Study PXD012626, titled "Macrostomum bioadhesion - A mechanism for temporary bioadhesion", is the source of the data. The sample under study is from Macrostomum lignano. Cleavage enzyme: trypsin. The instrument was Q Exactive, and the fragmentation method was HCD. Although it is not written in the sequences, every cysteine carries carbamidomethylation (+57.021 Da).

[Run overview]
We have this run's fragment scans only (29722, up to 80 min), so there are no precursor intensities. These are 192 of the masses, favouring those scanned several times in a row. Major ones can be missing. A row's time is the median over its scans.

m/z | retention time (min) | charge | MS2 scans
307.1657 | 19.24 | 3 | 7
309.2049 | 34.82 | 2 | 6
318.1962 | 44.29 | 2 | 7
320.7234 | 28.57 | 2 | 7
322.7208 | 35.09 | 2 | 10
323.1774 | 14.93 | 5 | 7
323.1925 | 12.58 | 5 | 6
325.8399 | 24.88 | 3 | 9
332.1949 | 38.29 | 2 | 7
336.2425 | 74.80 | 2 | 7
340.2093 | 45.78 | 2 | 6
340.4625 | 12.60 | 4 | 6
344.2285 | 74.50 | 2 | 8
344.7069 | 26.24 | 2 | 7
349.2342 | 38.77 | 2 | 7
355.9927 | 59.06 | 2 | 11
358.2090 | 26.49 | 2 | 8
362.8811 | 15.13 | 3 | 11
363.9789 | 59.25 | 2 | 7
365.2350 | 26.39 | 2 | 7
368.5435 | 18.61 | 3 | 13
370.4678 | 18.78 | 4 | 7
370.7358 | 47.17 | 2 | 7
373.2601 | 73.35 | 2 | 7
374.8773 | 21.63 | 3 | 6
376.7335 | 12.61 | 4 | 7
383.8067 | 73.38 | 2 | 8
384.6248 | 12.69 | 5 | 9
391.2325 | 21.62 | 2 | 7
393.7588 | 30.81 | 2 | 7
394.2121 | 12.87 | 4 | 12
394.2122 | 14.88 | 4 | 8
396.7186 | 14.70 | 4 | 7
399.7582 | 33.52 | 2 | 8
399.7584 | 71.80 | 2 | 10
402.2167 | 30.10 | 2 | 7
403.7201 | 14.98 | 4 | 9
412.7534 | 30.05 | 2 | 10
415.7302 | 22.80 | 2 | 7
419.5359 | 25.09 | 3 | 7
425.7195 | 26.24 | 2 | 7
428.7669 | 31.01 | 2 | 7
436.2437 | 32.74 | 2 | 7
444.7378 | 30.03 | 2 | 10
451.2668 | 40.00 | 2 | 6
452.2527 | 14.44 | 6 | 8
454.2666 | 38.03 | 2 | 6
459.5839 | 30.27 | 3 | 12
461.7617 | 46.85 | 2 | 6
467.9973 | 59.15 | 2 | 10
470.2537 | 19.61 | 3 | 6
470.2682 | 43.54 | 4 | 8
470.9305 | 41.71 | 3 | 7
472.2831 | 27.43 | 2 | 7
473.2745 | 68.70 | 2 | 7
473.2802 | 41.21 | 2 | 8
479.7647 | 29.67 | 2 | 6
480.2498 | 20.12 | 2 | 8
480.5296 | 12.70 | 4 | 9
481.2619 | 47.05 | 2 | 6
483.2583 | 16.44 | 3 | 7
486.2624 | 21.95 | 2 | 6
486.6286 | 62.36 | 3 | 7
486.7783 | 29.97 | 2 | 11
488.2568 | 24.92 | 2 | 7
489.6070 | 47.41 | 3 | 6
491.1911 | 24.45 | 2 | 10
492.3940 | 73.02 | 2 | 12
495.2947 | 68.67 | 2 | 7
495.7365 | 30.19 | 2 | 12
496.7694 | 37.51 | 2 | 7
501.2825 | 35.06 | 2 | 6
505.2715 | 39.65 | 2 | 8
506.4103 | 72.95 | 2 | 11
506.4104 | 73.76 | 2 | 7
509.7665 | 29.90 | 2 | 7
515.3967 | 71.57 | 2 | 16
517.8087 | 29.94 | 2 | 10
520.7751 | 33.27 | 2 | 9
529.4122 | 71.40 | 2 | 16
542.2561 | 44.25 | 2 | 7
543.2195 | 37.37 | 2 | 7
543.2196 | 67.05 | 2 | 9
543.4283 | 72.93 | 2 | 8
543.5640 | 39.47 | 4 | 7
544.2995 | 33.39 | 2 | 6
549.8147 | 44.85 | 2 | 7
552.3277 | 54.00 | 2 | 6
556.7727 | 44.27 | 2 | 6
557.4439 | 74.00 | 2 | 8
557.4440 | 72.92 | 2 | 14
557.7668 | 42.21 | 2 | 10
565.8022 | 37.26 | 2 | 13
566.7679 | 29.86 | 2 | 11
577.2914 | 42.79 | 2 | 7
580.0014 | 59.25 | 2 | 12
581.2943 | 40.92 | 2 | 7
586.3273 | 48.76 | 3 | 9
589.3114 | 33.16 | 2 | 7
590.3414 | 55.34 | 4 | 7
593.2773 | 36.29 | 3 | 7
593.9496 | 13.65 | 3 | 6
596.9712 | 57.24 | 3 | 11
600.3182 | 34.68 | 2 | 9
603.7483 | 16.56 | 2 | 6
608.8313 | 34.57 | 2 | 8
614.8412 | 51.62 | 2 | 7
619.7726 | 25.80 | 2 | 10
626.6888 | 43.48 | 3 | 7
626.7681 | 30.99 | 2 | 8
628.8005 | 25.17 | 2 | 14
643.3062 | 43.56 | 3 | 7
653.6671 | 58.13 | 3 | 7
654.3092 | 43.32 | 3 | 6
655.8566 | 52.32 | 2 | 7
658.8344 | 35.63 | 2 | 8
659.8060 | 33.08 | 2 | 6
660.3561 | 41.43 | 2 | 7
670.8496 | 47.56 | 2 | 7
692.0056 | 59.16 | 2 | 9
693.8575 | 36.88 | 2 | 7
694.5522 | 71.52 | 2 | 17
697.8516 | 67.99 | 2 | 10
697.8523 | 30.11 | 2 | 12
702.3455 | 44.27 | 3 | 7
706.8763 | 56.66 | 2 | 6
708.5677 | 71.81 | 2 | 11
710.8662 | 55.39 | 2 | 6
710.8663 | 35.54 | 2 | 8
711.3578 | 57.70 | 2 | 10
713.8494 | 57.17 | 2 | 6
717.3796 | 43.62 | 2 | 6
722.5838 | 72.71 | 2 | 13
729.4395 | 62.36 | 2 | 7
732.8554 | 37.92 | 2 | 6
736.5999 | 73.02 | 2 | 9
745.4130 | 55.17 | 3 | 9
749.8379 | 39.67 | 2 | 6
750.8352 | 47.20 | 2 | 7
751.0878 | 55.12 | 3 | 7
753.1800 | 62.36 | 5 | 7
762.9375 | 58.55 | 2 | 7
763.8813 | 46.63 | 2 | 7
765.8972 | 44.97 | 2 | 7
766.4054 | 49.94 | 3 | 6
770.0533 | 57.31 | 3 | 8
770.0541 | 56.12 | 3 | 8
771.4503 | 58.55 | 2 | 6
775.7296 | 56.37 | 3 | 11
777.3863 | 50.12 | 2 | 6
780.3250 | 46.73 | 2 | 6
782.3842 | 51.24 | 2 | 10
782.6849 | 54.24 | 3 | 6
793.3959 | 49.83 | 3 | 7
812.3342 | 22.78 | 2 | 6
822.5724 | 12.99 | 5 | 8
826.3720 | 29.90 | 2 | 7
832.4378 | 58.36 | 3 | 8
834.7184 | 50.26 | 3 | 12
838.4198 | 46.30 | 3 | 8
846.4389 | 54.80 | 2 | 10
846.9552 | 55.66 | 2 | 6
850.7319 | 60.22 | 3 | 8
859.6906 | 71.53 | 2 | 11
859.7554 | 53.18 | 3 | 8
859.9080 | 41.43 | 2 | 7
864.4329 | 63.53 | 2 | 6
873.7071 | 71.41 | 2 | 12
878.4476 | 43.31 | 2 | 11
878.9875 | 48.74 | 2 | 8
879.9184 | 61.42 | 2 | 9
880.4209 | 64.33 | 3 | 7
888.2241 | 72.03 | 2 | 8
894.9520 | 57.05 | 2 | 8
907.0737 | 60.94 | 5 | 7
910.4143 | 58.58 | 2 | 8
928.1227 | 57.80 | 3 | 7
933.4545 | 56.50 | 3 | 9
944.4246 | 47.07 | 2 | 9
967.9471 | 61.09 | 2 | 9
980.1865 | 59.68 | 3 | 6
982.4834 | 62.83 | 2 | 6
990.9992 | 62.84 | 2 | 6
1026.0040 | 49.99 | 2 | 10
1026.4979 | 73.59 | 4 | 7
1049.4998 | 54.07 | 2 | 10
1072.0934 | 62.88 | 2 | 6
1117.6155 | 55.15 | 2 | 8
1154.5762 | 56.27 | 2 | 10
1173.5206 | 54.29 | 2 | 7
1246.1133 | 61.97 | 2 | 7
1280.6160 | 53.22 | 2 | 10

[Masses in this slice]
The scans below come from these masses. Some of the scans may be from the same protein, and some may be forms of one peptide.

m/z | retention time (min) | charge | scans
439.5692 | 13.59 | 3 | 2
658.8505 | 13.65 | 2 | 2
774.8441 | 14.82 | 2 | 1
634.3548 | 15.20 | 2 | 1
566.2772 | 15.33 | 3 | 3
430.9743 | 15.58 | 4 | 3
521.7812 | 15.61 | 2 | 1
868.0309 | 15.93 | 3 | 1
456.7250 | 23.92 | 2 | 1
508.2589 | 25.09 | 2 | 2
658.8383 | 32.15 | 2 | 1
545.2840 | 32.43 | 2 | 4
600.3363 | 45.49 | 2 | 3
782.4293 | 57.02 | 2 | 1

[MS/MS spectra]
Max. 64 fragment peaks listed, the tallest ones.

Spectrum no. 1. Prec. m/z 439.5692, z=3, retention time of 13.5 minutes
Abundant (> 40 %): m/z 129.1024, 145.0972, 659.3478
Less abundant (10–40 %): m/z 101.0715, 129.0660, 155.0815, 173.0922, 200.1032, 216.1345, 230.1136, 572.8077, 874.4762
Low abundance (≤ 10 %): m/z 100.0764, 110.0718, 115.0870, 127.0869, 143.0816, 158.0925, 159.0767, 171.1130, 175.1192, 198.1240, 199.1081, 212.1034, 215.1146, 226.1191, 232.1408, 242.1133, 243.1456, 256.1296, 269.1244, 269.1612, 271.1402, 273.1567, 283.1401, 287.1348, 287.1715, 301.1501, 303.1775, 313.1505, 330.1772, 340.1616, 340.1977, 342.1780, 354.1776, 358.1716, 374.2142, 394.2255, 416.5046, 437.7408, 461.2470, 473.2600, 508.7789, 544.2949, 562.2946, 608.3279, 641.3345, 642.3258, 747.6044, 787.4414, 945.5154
Peak annotations:
101.0715 → AG-CO internal
115.0870 → AA-CO internal
129.0660 → AG internal
143.0816 → AA internal
145.0972 → a2
155.0815 → b2-H2O
158.0925 → y1-NH3
159.0767 → AS internal
171.1130 → PT-CO internal
173.0922 → b2
175.1192 → y1
198.1240 → SK-H2O internal
199.1081 → PT internal
200.1032 → AGA internal
212.1034 → b3-H2O
215.1146 → y2-NH3
216.1345 → SK internal
230.1136 → b3
232.1408 → y2
269.1612 → ASK-H2O internal
271.1402 → AGAA internal
273.1567 → a4
283.1401 → b4-H2O
287.1348 → SAAG internal
287.1715 → ASK internal
301.1501 → b4
303.1775 → y3
330.1772 → y7^2+
354.1776 → b5-H2O
374.2142 → y4
394.2255 → y8^2+
437.7408 → y9^2+
461.2470 → y5
473.2600 → y10^2+
508.7789 → y11^2+
544.2949 → y12^2+
562.2946 → y6
572.8077 → y13^2+
608.3279 → y14^2+
642.3258 → y7-NH3
659.3478 → y7
787.4414 → y8
874.4762 → y9
945.5154 → y10
Best match: TAGAAASKPTSAAGR
Confidence: near certain, 99%
Alternative assignments: none in contention
From: Uncharacterized protein (BOX15_Mlig008845g1, A0A267G3V2)

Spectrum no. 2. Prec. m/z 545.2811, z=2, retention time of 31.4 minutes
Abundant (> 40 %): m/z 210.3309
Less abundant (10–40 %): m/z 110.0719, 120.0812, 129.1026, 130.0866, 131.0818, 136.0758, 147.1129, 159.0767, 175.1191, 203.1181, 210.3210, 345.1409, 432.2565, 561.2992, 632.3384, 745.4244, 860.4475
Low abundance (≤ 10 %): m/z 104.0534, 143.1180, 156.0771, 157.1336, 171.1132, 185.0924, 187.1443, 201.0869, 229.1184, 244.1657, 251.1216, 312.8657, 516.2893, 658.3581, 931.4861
Peak annotations:
131.0818 → a2
143.1180 → GL-CO internal
159.0767 → b2
171.1132 → GL internal
175.1191 → y1
201.0869 → AE internal
229.1184 → DL internal
345.1409 → b4
432.2565 → y4
561.2992 → y5
632.3384 → y6
745.4244 → y7
860.4475 → y8
931.4861 → y9
Best match: SAADLAESGLR
Confidence: near certain, 99%
Alternative assignments: none in contention
From: Perilipin (A0A1I8IAZ3)

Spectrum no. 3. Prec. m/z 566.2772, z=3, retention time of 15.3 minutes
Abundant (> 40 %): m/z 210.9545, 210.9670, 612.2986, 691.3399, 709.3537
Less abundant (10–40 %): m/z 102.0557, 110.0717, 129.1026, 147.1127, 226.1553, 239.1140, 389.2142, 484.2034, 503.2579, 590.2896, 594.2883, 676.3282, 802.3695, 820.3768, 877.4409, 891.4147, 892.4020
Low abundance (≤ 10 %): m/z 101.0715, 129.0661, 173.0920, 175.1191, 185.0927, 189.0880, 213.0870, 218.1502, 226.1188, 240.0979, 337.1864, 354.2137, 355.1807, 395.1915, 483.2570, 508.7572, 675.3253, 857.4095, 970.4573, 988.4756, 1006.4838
Peak annotations:
101.0715 → immonium Q
102.0557 → immonium E
129.1026 → y1-H2O
147.1127 → y1
189.0880 → TS internal
218.1502 → y2
226.1188 → PQ internal
226.1553 → b2
337.1864 → b3-NH3
354.2137 → b3
355.1807 → b6^2+
389.2142 → y4
395.1915 → b7-NH3^2+
483.2570 → b4
484.2034 → PQEE internal
503.2579 → y5
590.2896 → y6
594.2883 → b5-H2O
612.2986 → b5
691.3399 → y7
709.3537 → b6
802.3695 → y8-H2O
820.3768 → y8
877.4409 → b8
891.4147 → y9
970.4573 → y10-H2O
988.4756 → y10
1006.4838 → b9
Best match: KPQEEPPAETSNGNAK
Confidence: near certain, 99%
Alternative assignments: none in contention
From: a variant or close relative of Perilipin (A0A1I8IAZ3)

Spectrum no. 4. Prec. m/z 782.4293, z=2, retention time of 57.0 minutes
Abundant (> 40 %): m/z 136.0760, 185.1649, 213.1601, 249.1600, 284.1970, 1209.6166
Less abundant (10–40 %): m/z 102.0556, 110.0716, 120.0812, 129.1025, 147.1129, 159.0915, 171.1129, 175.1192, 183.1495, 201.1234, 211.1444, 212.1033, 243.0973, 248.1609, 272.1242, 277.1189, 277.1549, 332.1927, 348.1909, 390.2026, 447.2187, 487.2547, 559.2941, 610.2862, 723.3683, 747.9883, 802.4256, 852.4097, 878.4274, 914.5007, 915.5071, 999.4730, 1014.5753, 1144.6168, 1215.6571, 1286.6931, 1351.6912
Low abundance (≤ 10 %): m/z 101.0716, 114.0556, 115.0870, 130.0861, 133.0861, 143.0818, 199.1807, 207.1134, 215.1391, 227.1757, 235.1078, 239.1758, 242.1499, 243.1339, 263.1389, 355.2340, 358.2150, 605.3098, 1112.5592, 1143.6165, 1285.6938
Peak annotations:
102.0556 → immonium E
115.0870 → AA-CO internal
120.0812 → immonium F
129.1025 → y1-H2O
130.0861 → y1-NH3
136.0760 → immonium Y
143.0818 → AA internal
147.1129 → y1
171.1129 → VA internal
183.1495 → PL-CO internal
185.1649 → a2
201.1234 → y2-NH3
211.1444 → PL internal
213.1601 → b2
215.1391 → EL-CO internal
242.1499 → VAA internal
243.1339 → EL internal
249.1600 → LY-CO internal
277.1189 → FE internal
277.1549 → LY internal
284.1970 → b3
332.1927 → y3
355.2340 → b4
358.2150 → PLF internal
390.2026 → LFE internal
447.2187 → y4
487.2547 → PLFE internal
605.3098 → y10^2+
610.2862 → y5
723.3683 → y6
852.4097 → y7
999.4730 → y8
1112.5592 → y9
1209.6166 → y10
1351.6912 → y12
Best match: LVAAPLFELYDNAK
Confidence: near certain, 99%
Alternative assignments: none in contention
From: Cleavage and polyadenylation specificity factor subunit 5 (A0A1I8H1U2)

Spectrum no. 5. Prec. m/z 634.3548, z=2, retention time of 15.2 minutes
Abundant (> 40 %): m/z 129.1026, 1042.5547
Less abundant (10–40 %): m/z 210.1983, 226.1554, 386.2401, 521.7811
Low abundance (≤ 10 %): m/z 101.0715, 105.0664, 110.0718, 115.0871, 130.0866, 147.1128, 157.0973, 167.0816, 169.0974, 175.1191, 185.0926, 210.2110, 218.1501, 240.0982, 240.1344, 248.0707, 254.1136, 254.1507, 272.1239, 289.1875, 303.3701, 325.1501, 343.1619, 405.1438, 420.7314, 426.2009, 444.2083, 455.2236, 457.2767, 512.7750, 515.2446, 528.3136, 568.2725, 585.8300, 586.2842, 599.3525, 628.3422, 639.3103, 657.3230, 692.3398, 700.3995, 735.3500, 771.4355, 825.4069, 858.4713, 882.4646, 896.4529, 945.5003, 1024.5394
Peak annotations:
129.1026 → y1-H2O
130.0866 → y1-NH3
147.1128 → y1
157.0973 → PS-CO internal
167.0816 → PS-H2O internal
169.0974 → AP internal
185.0926 → PS internal
218.1501 → y2
226.1554 → b2
240.1344 → AAP internal
254.1136 → PSS-H2O internal
272.1239 → PSS internal
289.1875 → y3
343.1619 → PSSA internal
386.2401 → y4
420.7314 → y10-H2O^2+
444.2083 → PSSAT internal
457.2767 → y5
512.7750 → y12-H2O^2+
515.2446 → PSSATA internal
521.7811 → y12^2+
528.3136 → y6
585.8300 → y13^2+
599.3525 → y7
700.3995 → y8
771.4355 → y9
858.4713 → y10
882.4646 → b10
945.5003 → y11
1024.5394 → y12-H2O
1042.5547 → y12
Best match: PKPSSATAAAPAAK
Confidence: near certain, 99%
Alternative assignments: none in contention
From: Uncharacterized protein (BOX15_Mlig008845g1, A0A267G3V2)

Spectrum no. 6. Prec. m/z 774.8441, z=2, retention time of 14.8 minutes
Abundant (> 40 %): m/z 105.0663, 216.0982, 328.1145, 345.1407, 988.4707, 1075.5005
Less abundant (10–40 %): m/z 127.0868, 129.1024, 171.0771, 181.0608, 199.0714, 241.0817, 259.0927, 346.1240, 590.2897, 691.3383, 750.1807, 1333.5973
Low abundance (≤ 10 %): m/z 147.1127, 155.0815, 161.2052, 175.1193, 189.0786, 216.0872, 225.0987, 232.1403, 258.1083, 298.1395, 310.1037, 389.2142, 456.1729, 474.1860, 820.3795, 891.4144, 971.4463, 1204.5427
Peak annotations:
129.1024 → y1-H2O
147.1127 → y1
199.0714 → b2-NH3
216.0982 → b2
241.0817 → EE-H2O internal
258.1083 → QE internal
259.0927 → EE internal
298.1395 → PAE internal
328.1145 → b3-NH3
345.1407 → b3
346.1240 → EES internal
389.2142 → y4
456.1729 → b4-H2O
474.1860 → b4
590.2897 → y6
691.3383 → y7
820.3795 → y8
891.4144 → y9
971.4463 → y10-NH3
988.4707 → y10
1075.5005 → y11
1204.5427 → y12
1333.5973 → y13
Best match: SQEESPAETSNGNAK
Confidence: near certain, 99%
Alternative assignments: none in contention
From: Perilipin (A0A1I8IAZ3)

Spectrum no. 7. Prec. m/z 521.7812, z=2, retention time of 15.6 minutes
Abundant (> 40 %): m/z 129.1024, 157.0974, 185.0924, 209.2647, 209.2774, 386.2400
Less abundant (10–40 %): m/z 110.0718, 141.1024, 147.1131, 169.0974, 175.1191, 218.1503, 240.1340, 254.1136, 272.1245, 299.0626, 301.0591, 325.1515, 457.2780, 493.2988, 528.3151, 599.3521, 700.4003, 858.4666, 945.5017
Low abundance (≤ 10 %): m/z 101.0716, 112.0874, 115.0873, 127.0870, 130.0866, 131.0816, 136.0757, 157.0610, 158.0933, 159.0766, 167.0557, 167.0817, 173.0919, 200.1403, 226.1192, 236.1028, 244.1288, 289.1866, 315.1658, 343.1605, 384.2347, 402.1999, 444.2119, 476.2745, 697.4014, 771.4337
Relative to scan 5, this peptide measures about 225.15 Da lighter. Shared peaks include that scan's y4, y5, y6, y7, y8, y9, y10 and y11.
Peak annotations:
129.1024 → y1-H2O
130.0866 → y1-NH3
131.0816 → SA-CO internal
141.1024 → AP-CO internal
147.1131 → y1
157.0974 → a2
159.0766 → SA internal
167.0817 → b2-H2O
169.0974 → AP internal
173.0919 → AT internal
185.0924 → b2
200.1403 → y2-H2O
218.1503 → y2
240.1340 → AAP internal
244.1288 → a3
254.1136 → b3-H2O
272.1245 → b3
289.1866 → y3
315.1658 → a4
325.1515 → b4-H2O
343.1605 → b4
386.2400 → y4
444.2119 → b5
457.2780 → y5
528.3151 → y6
599.3521 → y7
700.4003 → y8
771.4337 → y9
858.4666 → y10
945.5017 → y11
Best match: PSSATAAAPAAK
Confidence: near certain, 99%
Alternative assignments: none in contention
From: Uncharacterized protein (BOX15_Mlig008845g1, A0A267G3V2)

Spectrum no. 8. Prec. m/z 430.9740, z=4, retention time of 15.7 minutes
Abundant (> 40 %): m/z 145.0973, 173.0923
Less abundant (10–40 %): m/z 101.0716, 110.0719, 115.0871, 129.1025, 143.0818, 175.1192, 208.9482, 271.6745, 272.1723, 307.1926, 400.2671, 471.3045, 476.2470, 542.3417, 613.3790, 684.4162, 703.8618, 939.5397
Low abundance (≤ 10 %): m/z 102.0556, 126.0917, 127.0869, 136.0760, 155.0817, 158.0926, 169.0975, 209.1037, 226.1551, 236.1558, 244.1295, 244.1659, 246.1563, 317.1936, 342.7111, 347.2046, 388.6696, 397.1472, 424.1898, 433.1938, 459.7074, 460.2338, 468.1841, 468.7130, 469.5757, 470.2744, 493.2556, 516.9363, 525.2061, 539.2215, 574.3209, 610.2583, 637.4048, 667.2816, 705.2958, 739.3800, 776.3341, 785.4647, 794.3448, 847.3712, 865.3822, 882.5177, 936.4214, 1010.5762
Peak annotations:
110.0719 → immonium H
115.0871 → AA-CO internal
143.0818 → AA internal
145.0973 → a2
155.0817 → b2-H2O
158.0926 → y1-NH3
173.0923 → b2
175.1192 → y1
209.1037 → HA internal
226.1551 → KP internal
236.1558 → y4^2+
244.1295 → b3
271.6745 → y5^2+
272.1723 → y2
307.1926 → y6^2+
342.7111 → y7^2+
397.1472 → SGDH internal
400.2671 → y3
459.7074 → b11-H2O^2+
468.7130 → b11^2+
469.5757 → y15^3+
470.2744 → y10^2+
471.3045 → y4
493.2556 → y16^3+
516.9363 → y17^3+
542.3417 → y5
574.3209 → y12^2+
613.3790 → y6
684.4162 → y7
703.8618 → y15^2+
739.3800 → y16^2+
785.4647 → y8
882.5177 → y9
936.4214 → b11
939.5397 → y10
1010.5762 → y11
Best match: TAAASGDHAGPTAAAAKPR
Confidence: near certain, 99%
Alternative assignments: none in contention
From: Uncharacterized protein (BOX15_Mlig008845g1, A0A267G3V2)

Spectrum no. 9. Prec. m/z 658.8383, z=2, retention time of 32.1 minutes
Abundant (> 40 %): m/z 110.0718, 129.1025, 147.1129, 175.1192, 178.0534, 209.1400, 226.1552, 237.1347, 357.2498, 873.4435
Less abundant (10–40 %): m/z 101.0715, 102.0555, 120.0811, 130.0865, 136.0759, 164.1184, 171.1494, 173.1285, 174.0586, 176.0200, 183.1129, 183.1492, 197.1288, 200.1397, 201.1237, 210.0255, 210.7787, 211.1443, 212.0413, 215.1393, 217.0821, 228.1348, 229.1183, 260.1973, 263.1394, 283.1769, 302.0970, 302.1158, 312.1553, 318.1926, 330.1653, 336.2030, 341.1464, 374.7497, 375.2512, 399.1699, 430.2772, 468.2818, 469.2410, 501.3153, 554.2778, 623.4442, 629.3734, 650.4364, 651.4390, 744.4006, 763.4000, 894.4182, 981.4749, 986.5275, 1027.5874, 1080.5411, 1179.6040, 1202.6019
Peak annotations:
102.0555 → immonium E
110.0718 → immonium H
129.1025 → y1-H2O
130.0865 → y1-NH3
136.0759 → immonium Y
147.1129 → y1
209.1400 → a2
237.1347 → b2
260.1973 → y2
318.1926 → b3-H2O
336.2030 → b3
341.1464 → PEN internal
554.2778 → b5
763.4000 → y6
894.4182 → b8
981.4749 → y8
1080.5411 → y9
1179.6040 → y10
Best match: HVVSMPENYIK
Confidence: near certain, 99%
Alternative assignments: none in contention
From: Signal peptidase complex subunit 3 (A0A1I8H7V7)
Likely interfering peptide: ISEIEDQAALAR (2+, m/z 658.35): y1 175.1192, b2 201.1237, b3 330.1653, y4 430.2772, y5 501.3153, y6 629.3734, y7 744.4006, y8 873.4435, y9 986.5275, y11 1202.6019

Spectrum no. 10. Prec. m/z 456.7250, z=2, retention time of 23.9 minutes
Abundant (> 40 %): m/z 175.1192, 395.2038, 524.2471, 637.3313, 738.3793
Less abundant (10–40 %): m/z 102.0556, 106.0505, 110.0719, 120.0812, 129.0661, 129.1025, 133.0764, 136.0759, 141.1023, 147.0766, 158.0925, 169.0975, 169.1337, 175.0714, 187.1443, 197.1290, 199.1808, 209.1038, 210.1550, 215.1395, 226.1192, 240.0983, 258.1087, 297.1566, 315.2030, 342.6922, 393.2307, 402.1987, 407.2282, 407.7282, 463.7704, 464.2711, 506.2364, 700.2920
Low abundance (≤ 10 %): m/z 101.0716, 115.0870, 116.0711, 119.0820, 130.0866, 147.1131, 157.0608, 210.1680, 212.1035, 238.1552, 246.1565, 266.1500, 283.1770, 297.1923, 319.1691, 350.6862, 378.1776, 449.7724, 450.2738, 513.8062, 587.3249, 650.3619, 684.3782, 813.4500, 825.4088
Peak annotations:
102.0556 → immonium E
136.0759 → immonium Y
147.0766 → a2
157.0608 → b2-H2O
158.0925 → y1-NH3
175.0714 → b2
175.1192 → y1
258.1087 → b3-H2O
319.1691 → y5^2+
378.1776 → y3-NH3
395.2038 → y3
506.2364 → y4-H2O
524.2471 → y4
637.3313 → y5
738.3793 → y6
825.4088 → y7
Best match: SSTLEGYR
Confidence: near certain, 99%
Alternative assignments: none in contention
From: Perilipin (A0A1I8IAZ3)

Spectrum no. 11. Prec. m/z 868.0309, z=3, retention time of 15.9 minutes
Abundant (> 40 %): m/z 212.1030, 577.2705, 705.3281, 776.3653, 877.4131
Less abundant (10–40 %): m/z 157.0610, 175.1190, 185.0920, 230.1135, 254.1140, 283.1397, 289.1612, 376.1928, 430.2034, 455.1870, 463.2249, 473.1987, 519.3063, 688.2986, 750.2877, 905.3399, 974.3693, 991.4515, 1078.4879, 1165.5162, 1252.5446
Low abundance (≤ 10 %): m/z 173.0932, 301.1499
Peak annotations:
173.0932 → TA internal
175.1190 → y1
185.0920 → SP internal
212.1030 → b3-H2O
230.1135 → b3
283.1397 → b4-H2O
289.1612 → y2
301.1499 → b4
376.1928 → y3
430.2034 → y8-H2O^2+
455.1870 → b6-H2O
463.2249 → y4
473.1987 → b6
577.2705 → y5
688.2986 → y6-NH3
705.3281 → y6
776.3653 → y7
877.4131 → y8
905.3399 → b10
974.3693 → b11-H2O
991.4515 → y9
1078.4879 → y10
1165.5162 → y11
1252.5446 → y12
Best match: AGTAGDSEESSPSSSSSSNTAQNSSNR
Confidence: near certain, 99%
Alternative assignments: none in contention
From: Perilipin (A0A1I8IAZ3)

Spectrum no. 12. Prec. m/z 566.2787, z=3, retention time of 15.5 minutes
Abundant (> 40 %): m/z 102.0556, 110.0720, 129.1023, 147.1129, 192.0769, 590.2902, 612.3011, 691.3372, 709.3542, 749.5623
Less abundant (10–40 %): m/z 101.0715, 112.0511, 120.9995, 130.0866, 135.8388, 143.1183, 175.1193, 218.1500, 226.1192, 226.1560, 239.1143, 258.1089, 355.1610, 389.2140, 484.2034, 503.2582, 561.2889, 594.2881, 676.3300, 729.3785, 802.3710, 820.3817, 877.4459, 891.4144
The same precursor as scan 3 and at about the same time. Shared peaks include that scan's y1, y2, y4, y5, y6, y7, y8 and y9.
Peak annotations:
101.0715 → immonium Q
102.0556 → immonium E
129.1023 → y1-H2O
130.0866 → y1-NH3
147.1129 → y1
218.1500 → y2
226.1192 → PQ internal
226.1560 → b2
258.1089 → QE internal
355.1610 → PQE internal
389.2140 → y4
484.2034 → PQEE internal
503.2582 → y5
590.2902 → y6
594.2881 → b5-H2O
612.3011 → b5
691.3372 → y7
709.3542 → b6
802.3710 → y8-H2O
820.3817 → y8
877.4459 → b8
891.4144 → y9
Best match: KPQEEPPAETSNGNAK
Confidence: near certain, 99%
Alternative assignments: none in contention
From: a variant or close relative of Perilipin (A0A1I8IAZ3)

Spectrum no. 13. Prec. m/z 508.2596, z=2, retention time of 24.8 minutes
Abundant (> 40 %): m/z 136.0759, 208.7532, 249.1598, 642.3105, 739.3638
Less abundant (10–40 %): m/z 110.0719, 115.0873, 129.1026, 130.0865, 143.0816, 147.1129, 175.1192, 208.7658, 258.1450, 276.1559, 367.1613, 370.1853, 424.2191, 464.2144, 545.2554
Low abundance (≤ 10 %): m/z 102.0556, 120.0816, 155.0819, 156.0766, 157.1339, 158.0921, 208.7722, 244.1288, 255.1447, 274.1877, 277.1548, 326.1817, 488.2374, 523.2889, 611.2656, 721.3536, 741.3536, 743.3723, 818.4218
Peak annotations:
102.0556 → immonium E
129.1026 → y1-H2O
130.0865 → y1-NH3
136.0759 → immonium Y
147.1129 → y1
155.0819 → PG internal
249.1598 → a2
258.1450 → y2-H2O
276.1559 → y2
277.1548 → b2
367.1613 → PGPD internal
370.1853 → y7^2+
464.2144 → PPGPD internal
488.2374 → y4
545.2554 → y5
642.3105 → y6
721.3536 → y7-H2O
739.3638 → y7
Best match: YLPPGPDEK
Confidence: near certain, 98%
Alternative assignments: none in contention
From: Perilipin (A0A1I8IAZ3)

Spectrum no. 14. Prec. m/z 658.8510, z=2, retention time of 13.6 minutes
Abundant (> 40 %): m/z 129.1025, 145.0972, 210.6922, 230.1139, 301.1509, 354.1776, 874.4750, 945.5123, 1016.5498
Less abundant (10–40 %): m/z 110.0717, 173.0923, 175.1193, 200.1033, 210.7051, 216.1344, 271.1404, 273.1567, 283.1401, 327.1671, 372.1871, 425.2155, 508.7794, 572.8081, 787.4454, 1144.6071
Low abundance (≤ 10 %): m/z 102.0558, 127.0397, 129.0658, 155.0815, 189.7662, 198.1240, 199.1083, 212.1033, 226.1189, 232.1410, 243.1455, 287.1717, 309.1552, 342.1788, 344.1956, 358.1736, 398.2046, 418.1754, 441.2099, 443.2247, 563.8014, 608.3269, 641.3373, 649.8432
The same neutral mass as scan 1, in a different charge state and at about the same time. The peaks in common include scan 1's y1, y2, y8, y9, y10, y11^2+, y13^2+ and y14^2+.
Peak annotations:
129.0658 → AG internal
145.0972 → a2
155.0815 → b2-H2O
173.0923 → b2
175.1193 → y1
198.1240 → SK-H2O internal
199.1083 → PT internal
200.1033 → AGA internal
212.1033 → b3-H2O
216.1344 → SK internal
230.1139 → b3
232.1410 → y2
271.1404 → AGAA internal
273.1567 → a4
283.1401 → b4-H2O
287.1717 → ASK internal
301.1509 → b4
344.1956 → a5
354.1776 → b5-H2O
372.1871 → b5
425.2155 → b6-H2O
443.2247 → b6
508.7794 → y11^2+
563.8014 → y13-H2O^2+
572.8081 → y13^2+
608.3269 → y14^2+
649.8432 → p-H2O^2+
787.4454 → y8
874.4750 → y9
945.5123 → y10
1016.5498 → y11
1144.6071 → y13
Best match: TAGAAASKPTSAAGR
Confidence: near certain, 99%
Alternative assignments: none in contention
From: Uncharacterized protein (BOX15_Mlig008845g1, A0A267G3V2)

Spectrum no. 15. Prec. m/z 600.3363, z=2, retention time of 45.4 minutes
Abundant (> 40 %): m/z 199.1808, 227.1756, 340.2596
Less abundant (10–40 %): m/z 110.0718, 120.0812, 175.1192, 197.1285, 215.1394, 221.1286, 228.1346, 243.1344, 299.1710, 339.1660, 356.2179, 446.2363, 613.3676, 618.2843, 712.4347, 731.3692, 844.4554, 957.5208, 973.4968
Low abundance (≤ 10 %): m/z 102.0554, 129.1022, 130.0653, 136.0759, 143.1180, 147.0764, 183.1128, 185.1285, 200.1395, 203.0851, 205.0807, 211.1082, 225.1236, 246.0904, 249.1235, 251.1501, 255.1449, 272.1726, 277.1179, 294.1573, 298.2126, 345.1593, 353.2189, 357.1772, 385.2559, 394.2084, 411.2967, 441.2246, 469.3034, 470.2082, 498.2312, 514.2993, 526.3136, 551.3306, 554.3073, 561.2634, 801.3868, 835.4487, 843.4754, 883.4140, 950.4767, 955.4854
Peak annotations:
102.0554 → immonium E
175.1192 → y1
199.1808 → a2
215.1394 → IE-CO internal
225.1236 → IE-H2O internal
227.1756 → b2
243.1344 → IE internal
356.2179 → b3
446.2363 → y4
469.3034 → b4
561.2634 → y5
618.2843 → y6
731.3692 → y7
844.4554 → y8
955.4854 → y9-H2O
973.4968 → y9
Best match: LIELLGDGVDR
Confidence: near certain, 99%
Alternative assignments: none in contention
From: Perilipin (A0A1I8IAZ3)

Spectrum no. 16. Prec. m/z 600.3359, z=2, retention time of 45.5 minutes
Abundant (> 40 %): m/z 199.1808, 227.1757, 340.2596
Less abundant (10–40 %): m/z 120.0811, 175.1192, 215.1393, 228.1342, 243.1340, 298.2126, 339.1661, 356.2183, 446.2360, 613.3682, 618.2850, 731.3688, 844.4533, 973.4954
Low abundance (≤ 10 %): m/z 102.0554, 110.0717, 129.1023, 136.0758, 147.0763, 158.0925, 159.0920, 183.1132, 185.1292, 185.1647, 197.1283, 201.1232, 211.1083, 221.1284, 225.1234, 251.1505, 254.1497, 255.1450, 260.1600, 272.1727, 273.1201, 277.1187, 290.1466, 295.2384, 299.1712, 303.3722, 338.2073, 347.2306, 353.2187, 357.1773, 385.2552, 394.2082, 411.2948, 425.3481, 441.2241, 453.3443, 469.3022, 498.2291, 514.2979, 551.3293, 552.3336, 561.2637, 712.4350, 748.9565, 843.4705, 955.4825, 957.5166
The same precursor as scan 15 and at about the same time. Shared peaks include scan 15's b4, y1, y4, y5, y6, y7, y8 and y9.
Peak annotations:
102.0554 → immonium E
158.0925 → y1-NH3
175.1192 → y1
199.1808 → a2
215.1393 → IE-CO internal
225.1234 → IE-H2O internal
227.1757 → b2
243.1340 → IE internal
273.1201 → y2-NH3
290.1466 → y2
338.2073 → b3-H2O
356.2183 → b3
446.2360 → y4
469.3022 → b4
561.2637 → y5
618.2850 → y6
731.3688 → y7
844.4533 → y8
955.4825 → y9-H2O
973.4954 → y9
Best match: LIELLGDGVDR
Confidence: near certain, 99%
Alternative assignments: none in contention
From: Perilipin (A0A1I8IAZ3)

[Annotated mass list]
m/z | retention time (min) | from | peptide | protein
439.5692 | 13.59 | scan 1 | TAGAAASKPTSAAGR | Uncharacterized protein (A0A267G3V2)
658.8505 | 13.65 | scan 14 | TAGAAASKPTSAAGR | Uncharacterized protein (A0A267G3V2)
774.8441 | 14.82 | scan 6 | SQEESPAETSNGNAK | Perilipin (A0A1I8IAZ3)
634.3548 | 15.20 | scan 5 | PKPSSATAAAPAAK | Uncharacterized protein (A0A267G3V2)
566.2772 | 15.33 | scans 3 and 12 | KPQEEPPAETSNGNAK | a variant or close relative of Perilipin (A0A1I8IAZ3)
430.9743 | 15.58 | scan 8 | TAAASGDHAGPTAAAAKPR | Uncharacterized protein (A0A267G3V2)
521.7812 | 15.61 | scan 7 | PSSATAAAPAAK | Uncharacterized protein (A0A267G3V2)
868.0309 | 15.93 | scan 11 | AGTAGDSEESSPSSSSSSNTAQNSSNR | Perilipin (A0A1I8IAZ3)
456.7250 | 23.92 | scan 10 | SSTLEGYR | Perilipin (A0A1I8IAZ3)
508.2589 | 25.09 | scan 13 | YLPPGPDEK | Perilipin (A0A1I8IAZ3)
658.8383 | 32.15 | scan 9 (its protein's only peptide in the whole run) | HVVSMPENYIK | Signal peptidase complex subunit 3 (A0A1I8H7V7) (rests on one peptide)
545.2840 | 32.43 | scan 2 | SAADLAESGLR | Perilipin (A0A1I8IAZ3)
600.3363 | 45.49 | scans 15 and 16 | LIELLGDGVDR | Perilipin (A0A1I8IAZ3)
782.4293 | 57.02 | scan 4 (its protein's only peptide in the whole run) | LVAAPLFELYDNAK | Cleavage and polyadenylation specificity factor subunit 5 (A0A1I8H1U2) (rests on one peptide)

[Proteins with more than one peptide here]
- Scans 1, 5, 7, 8 and 14: 4 peptides of Uncharacterized protein (BOX15_Mlig008845g1, A0A267G3V2). These scans cover residues 498-530 and 596-610 of its 896 residues.
- Scans 2, 3, 6, 10, 11, 12, 13, 15 and 16: 7 peptides of Perilipin (A0A1I8IAZ3) or of its close relatives.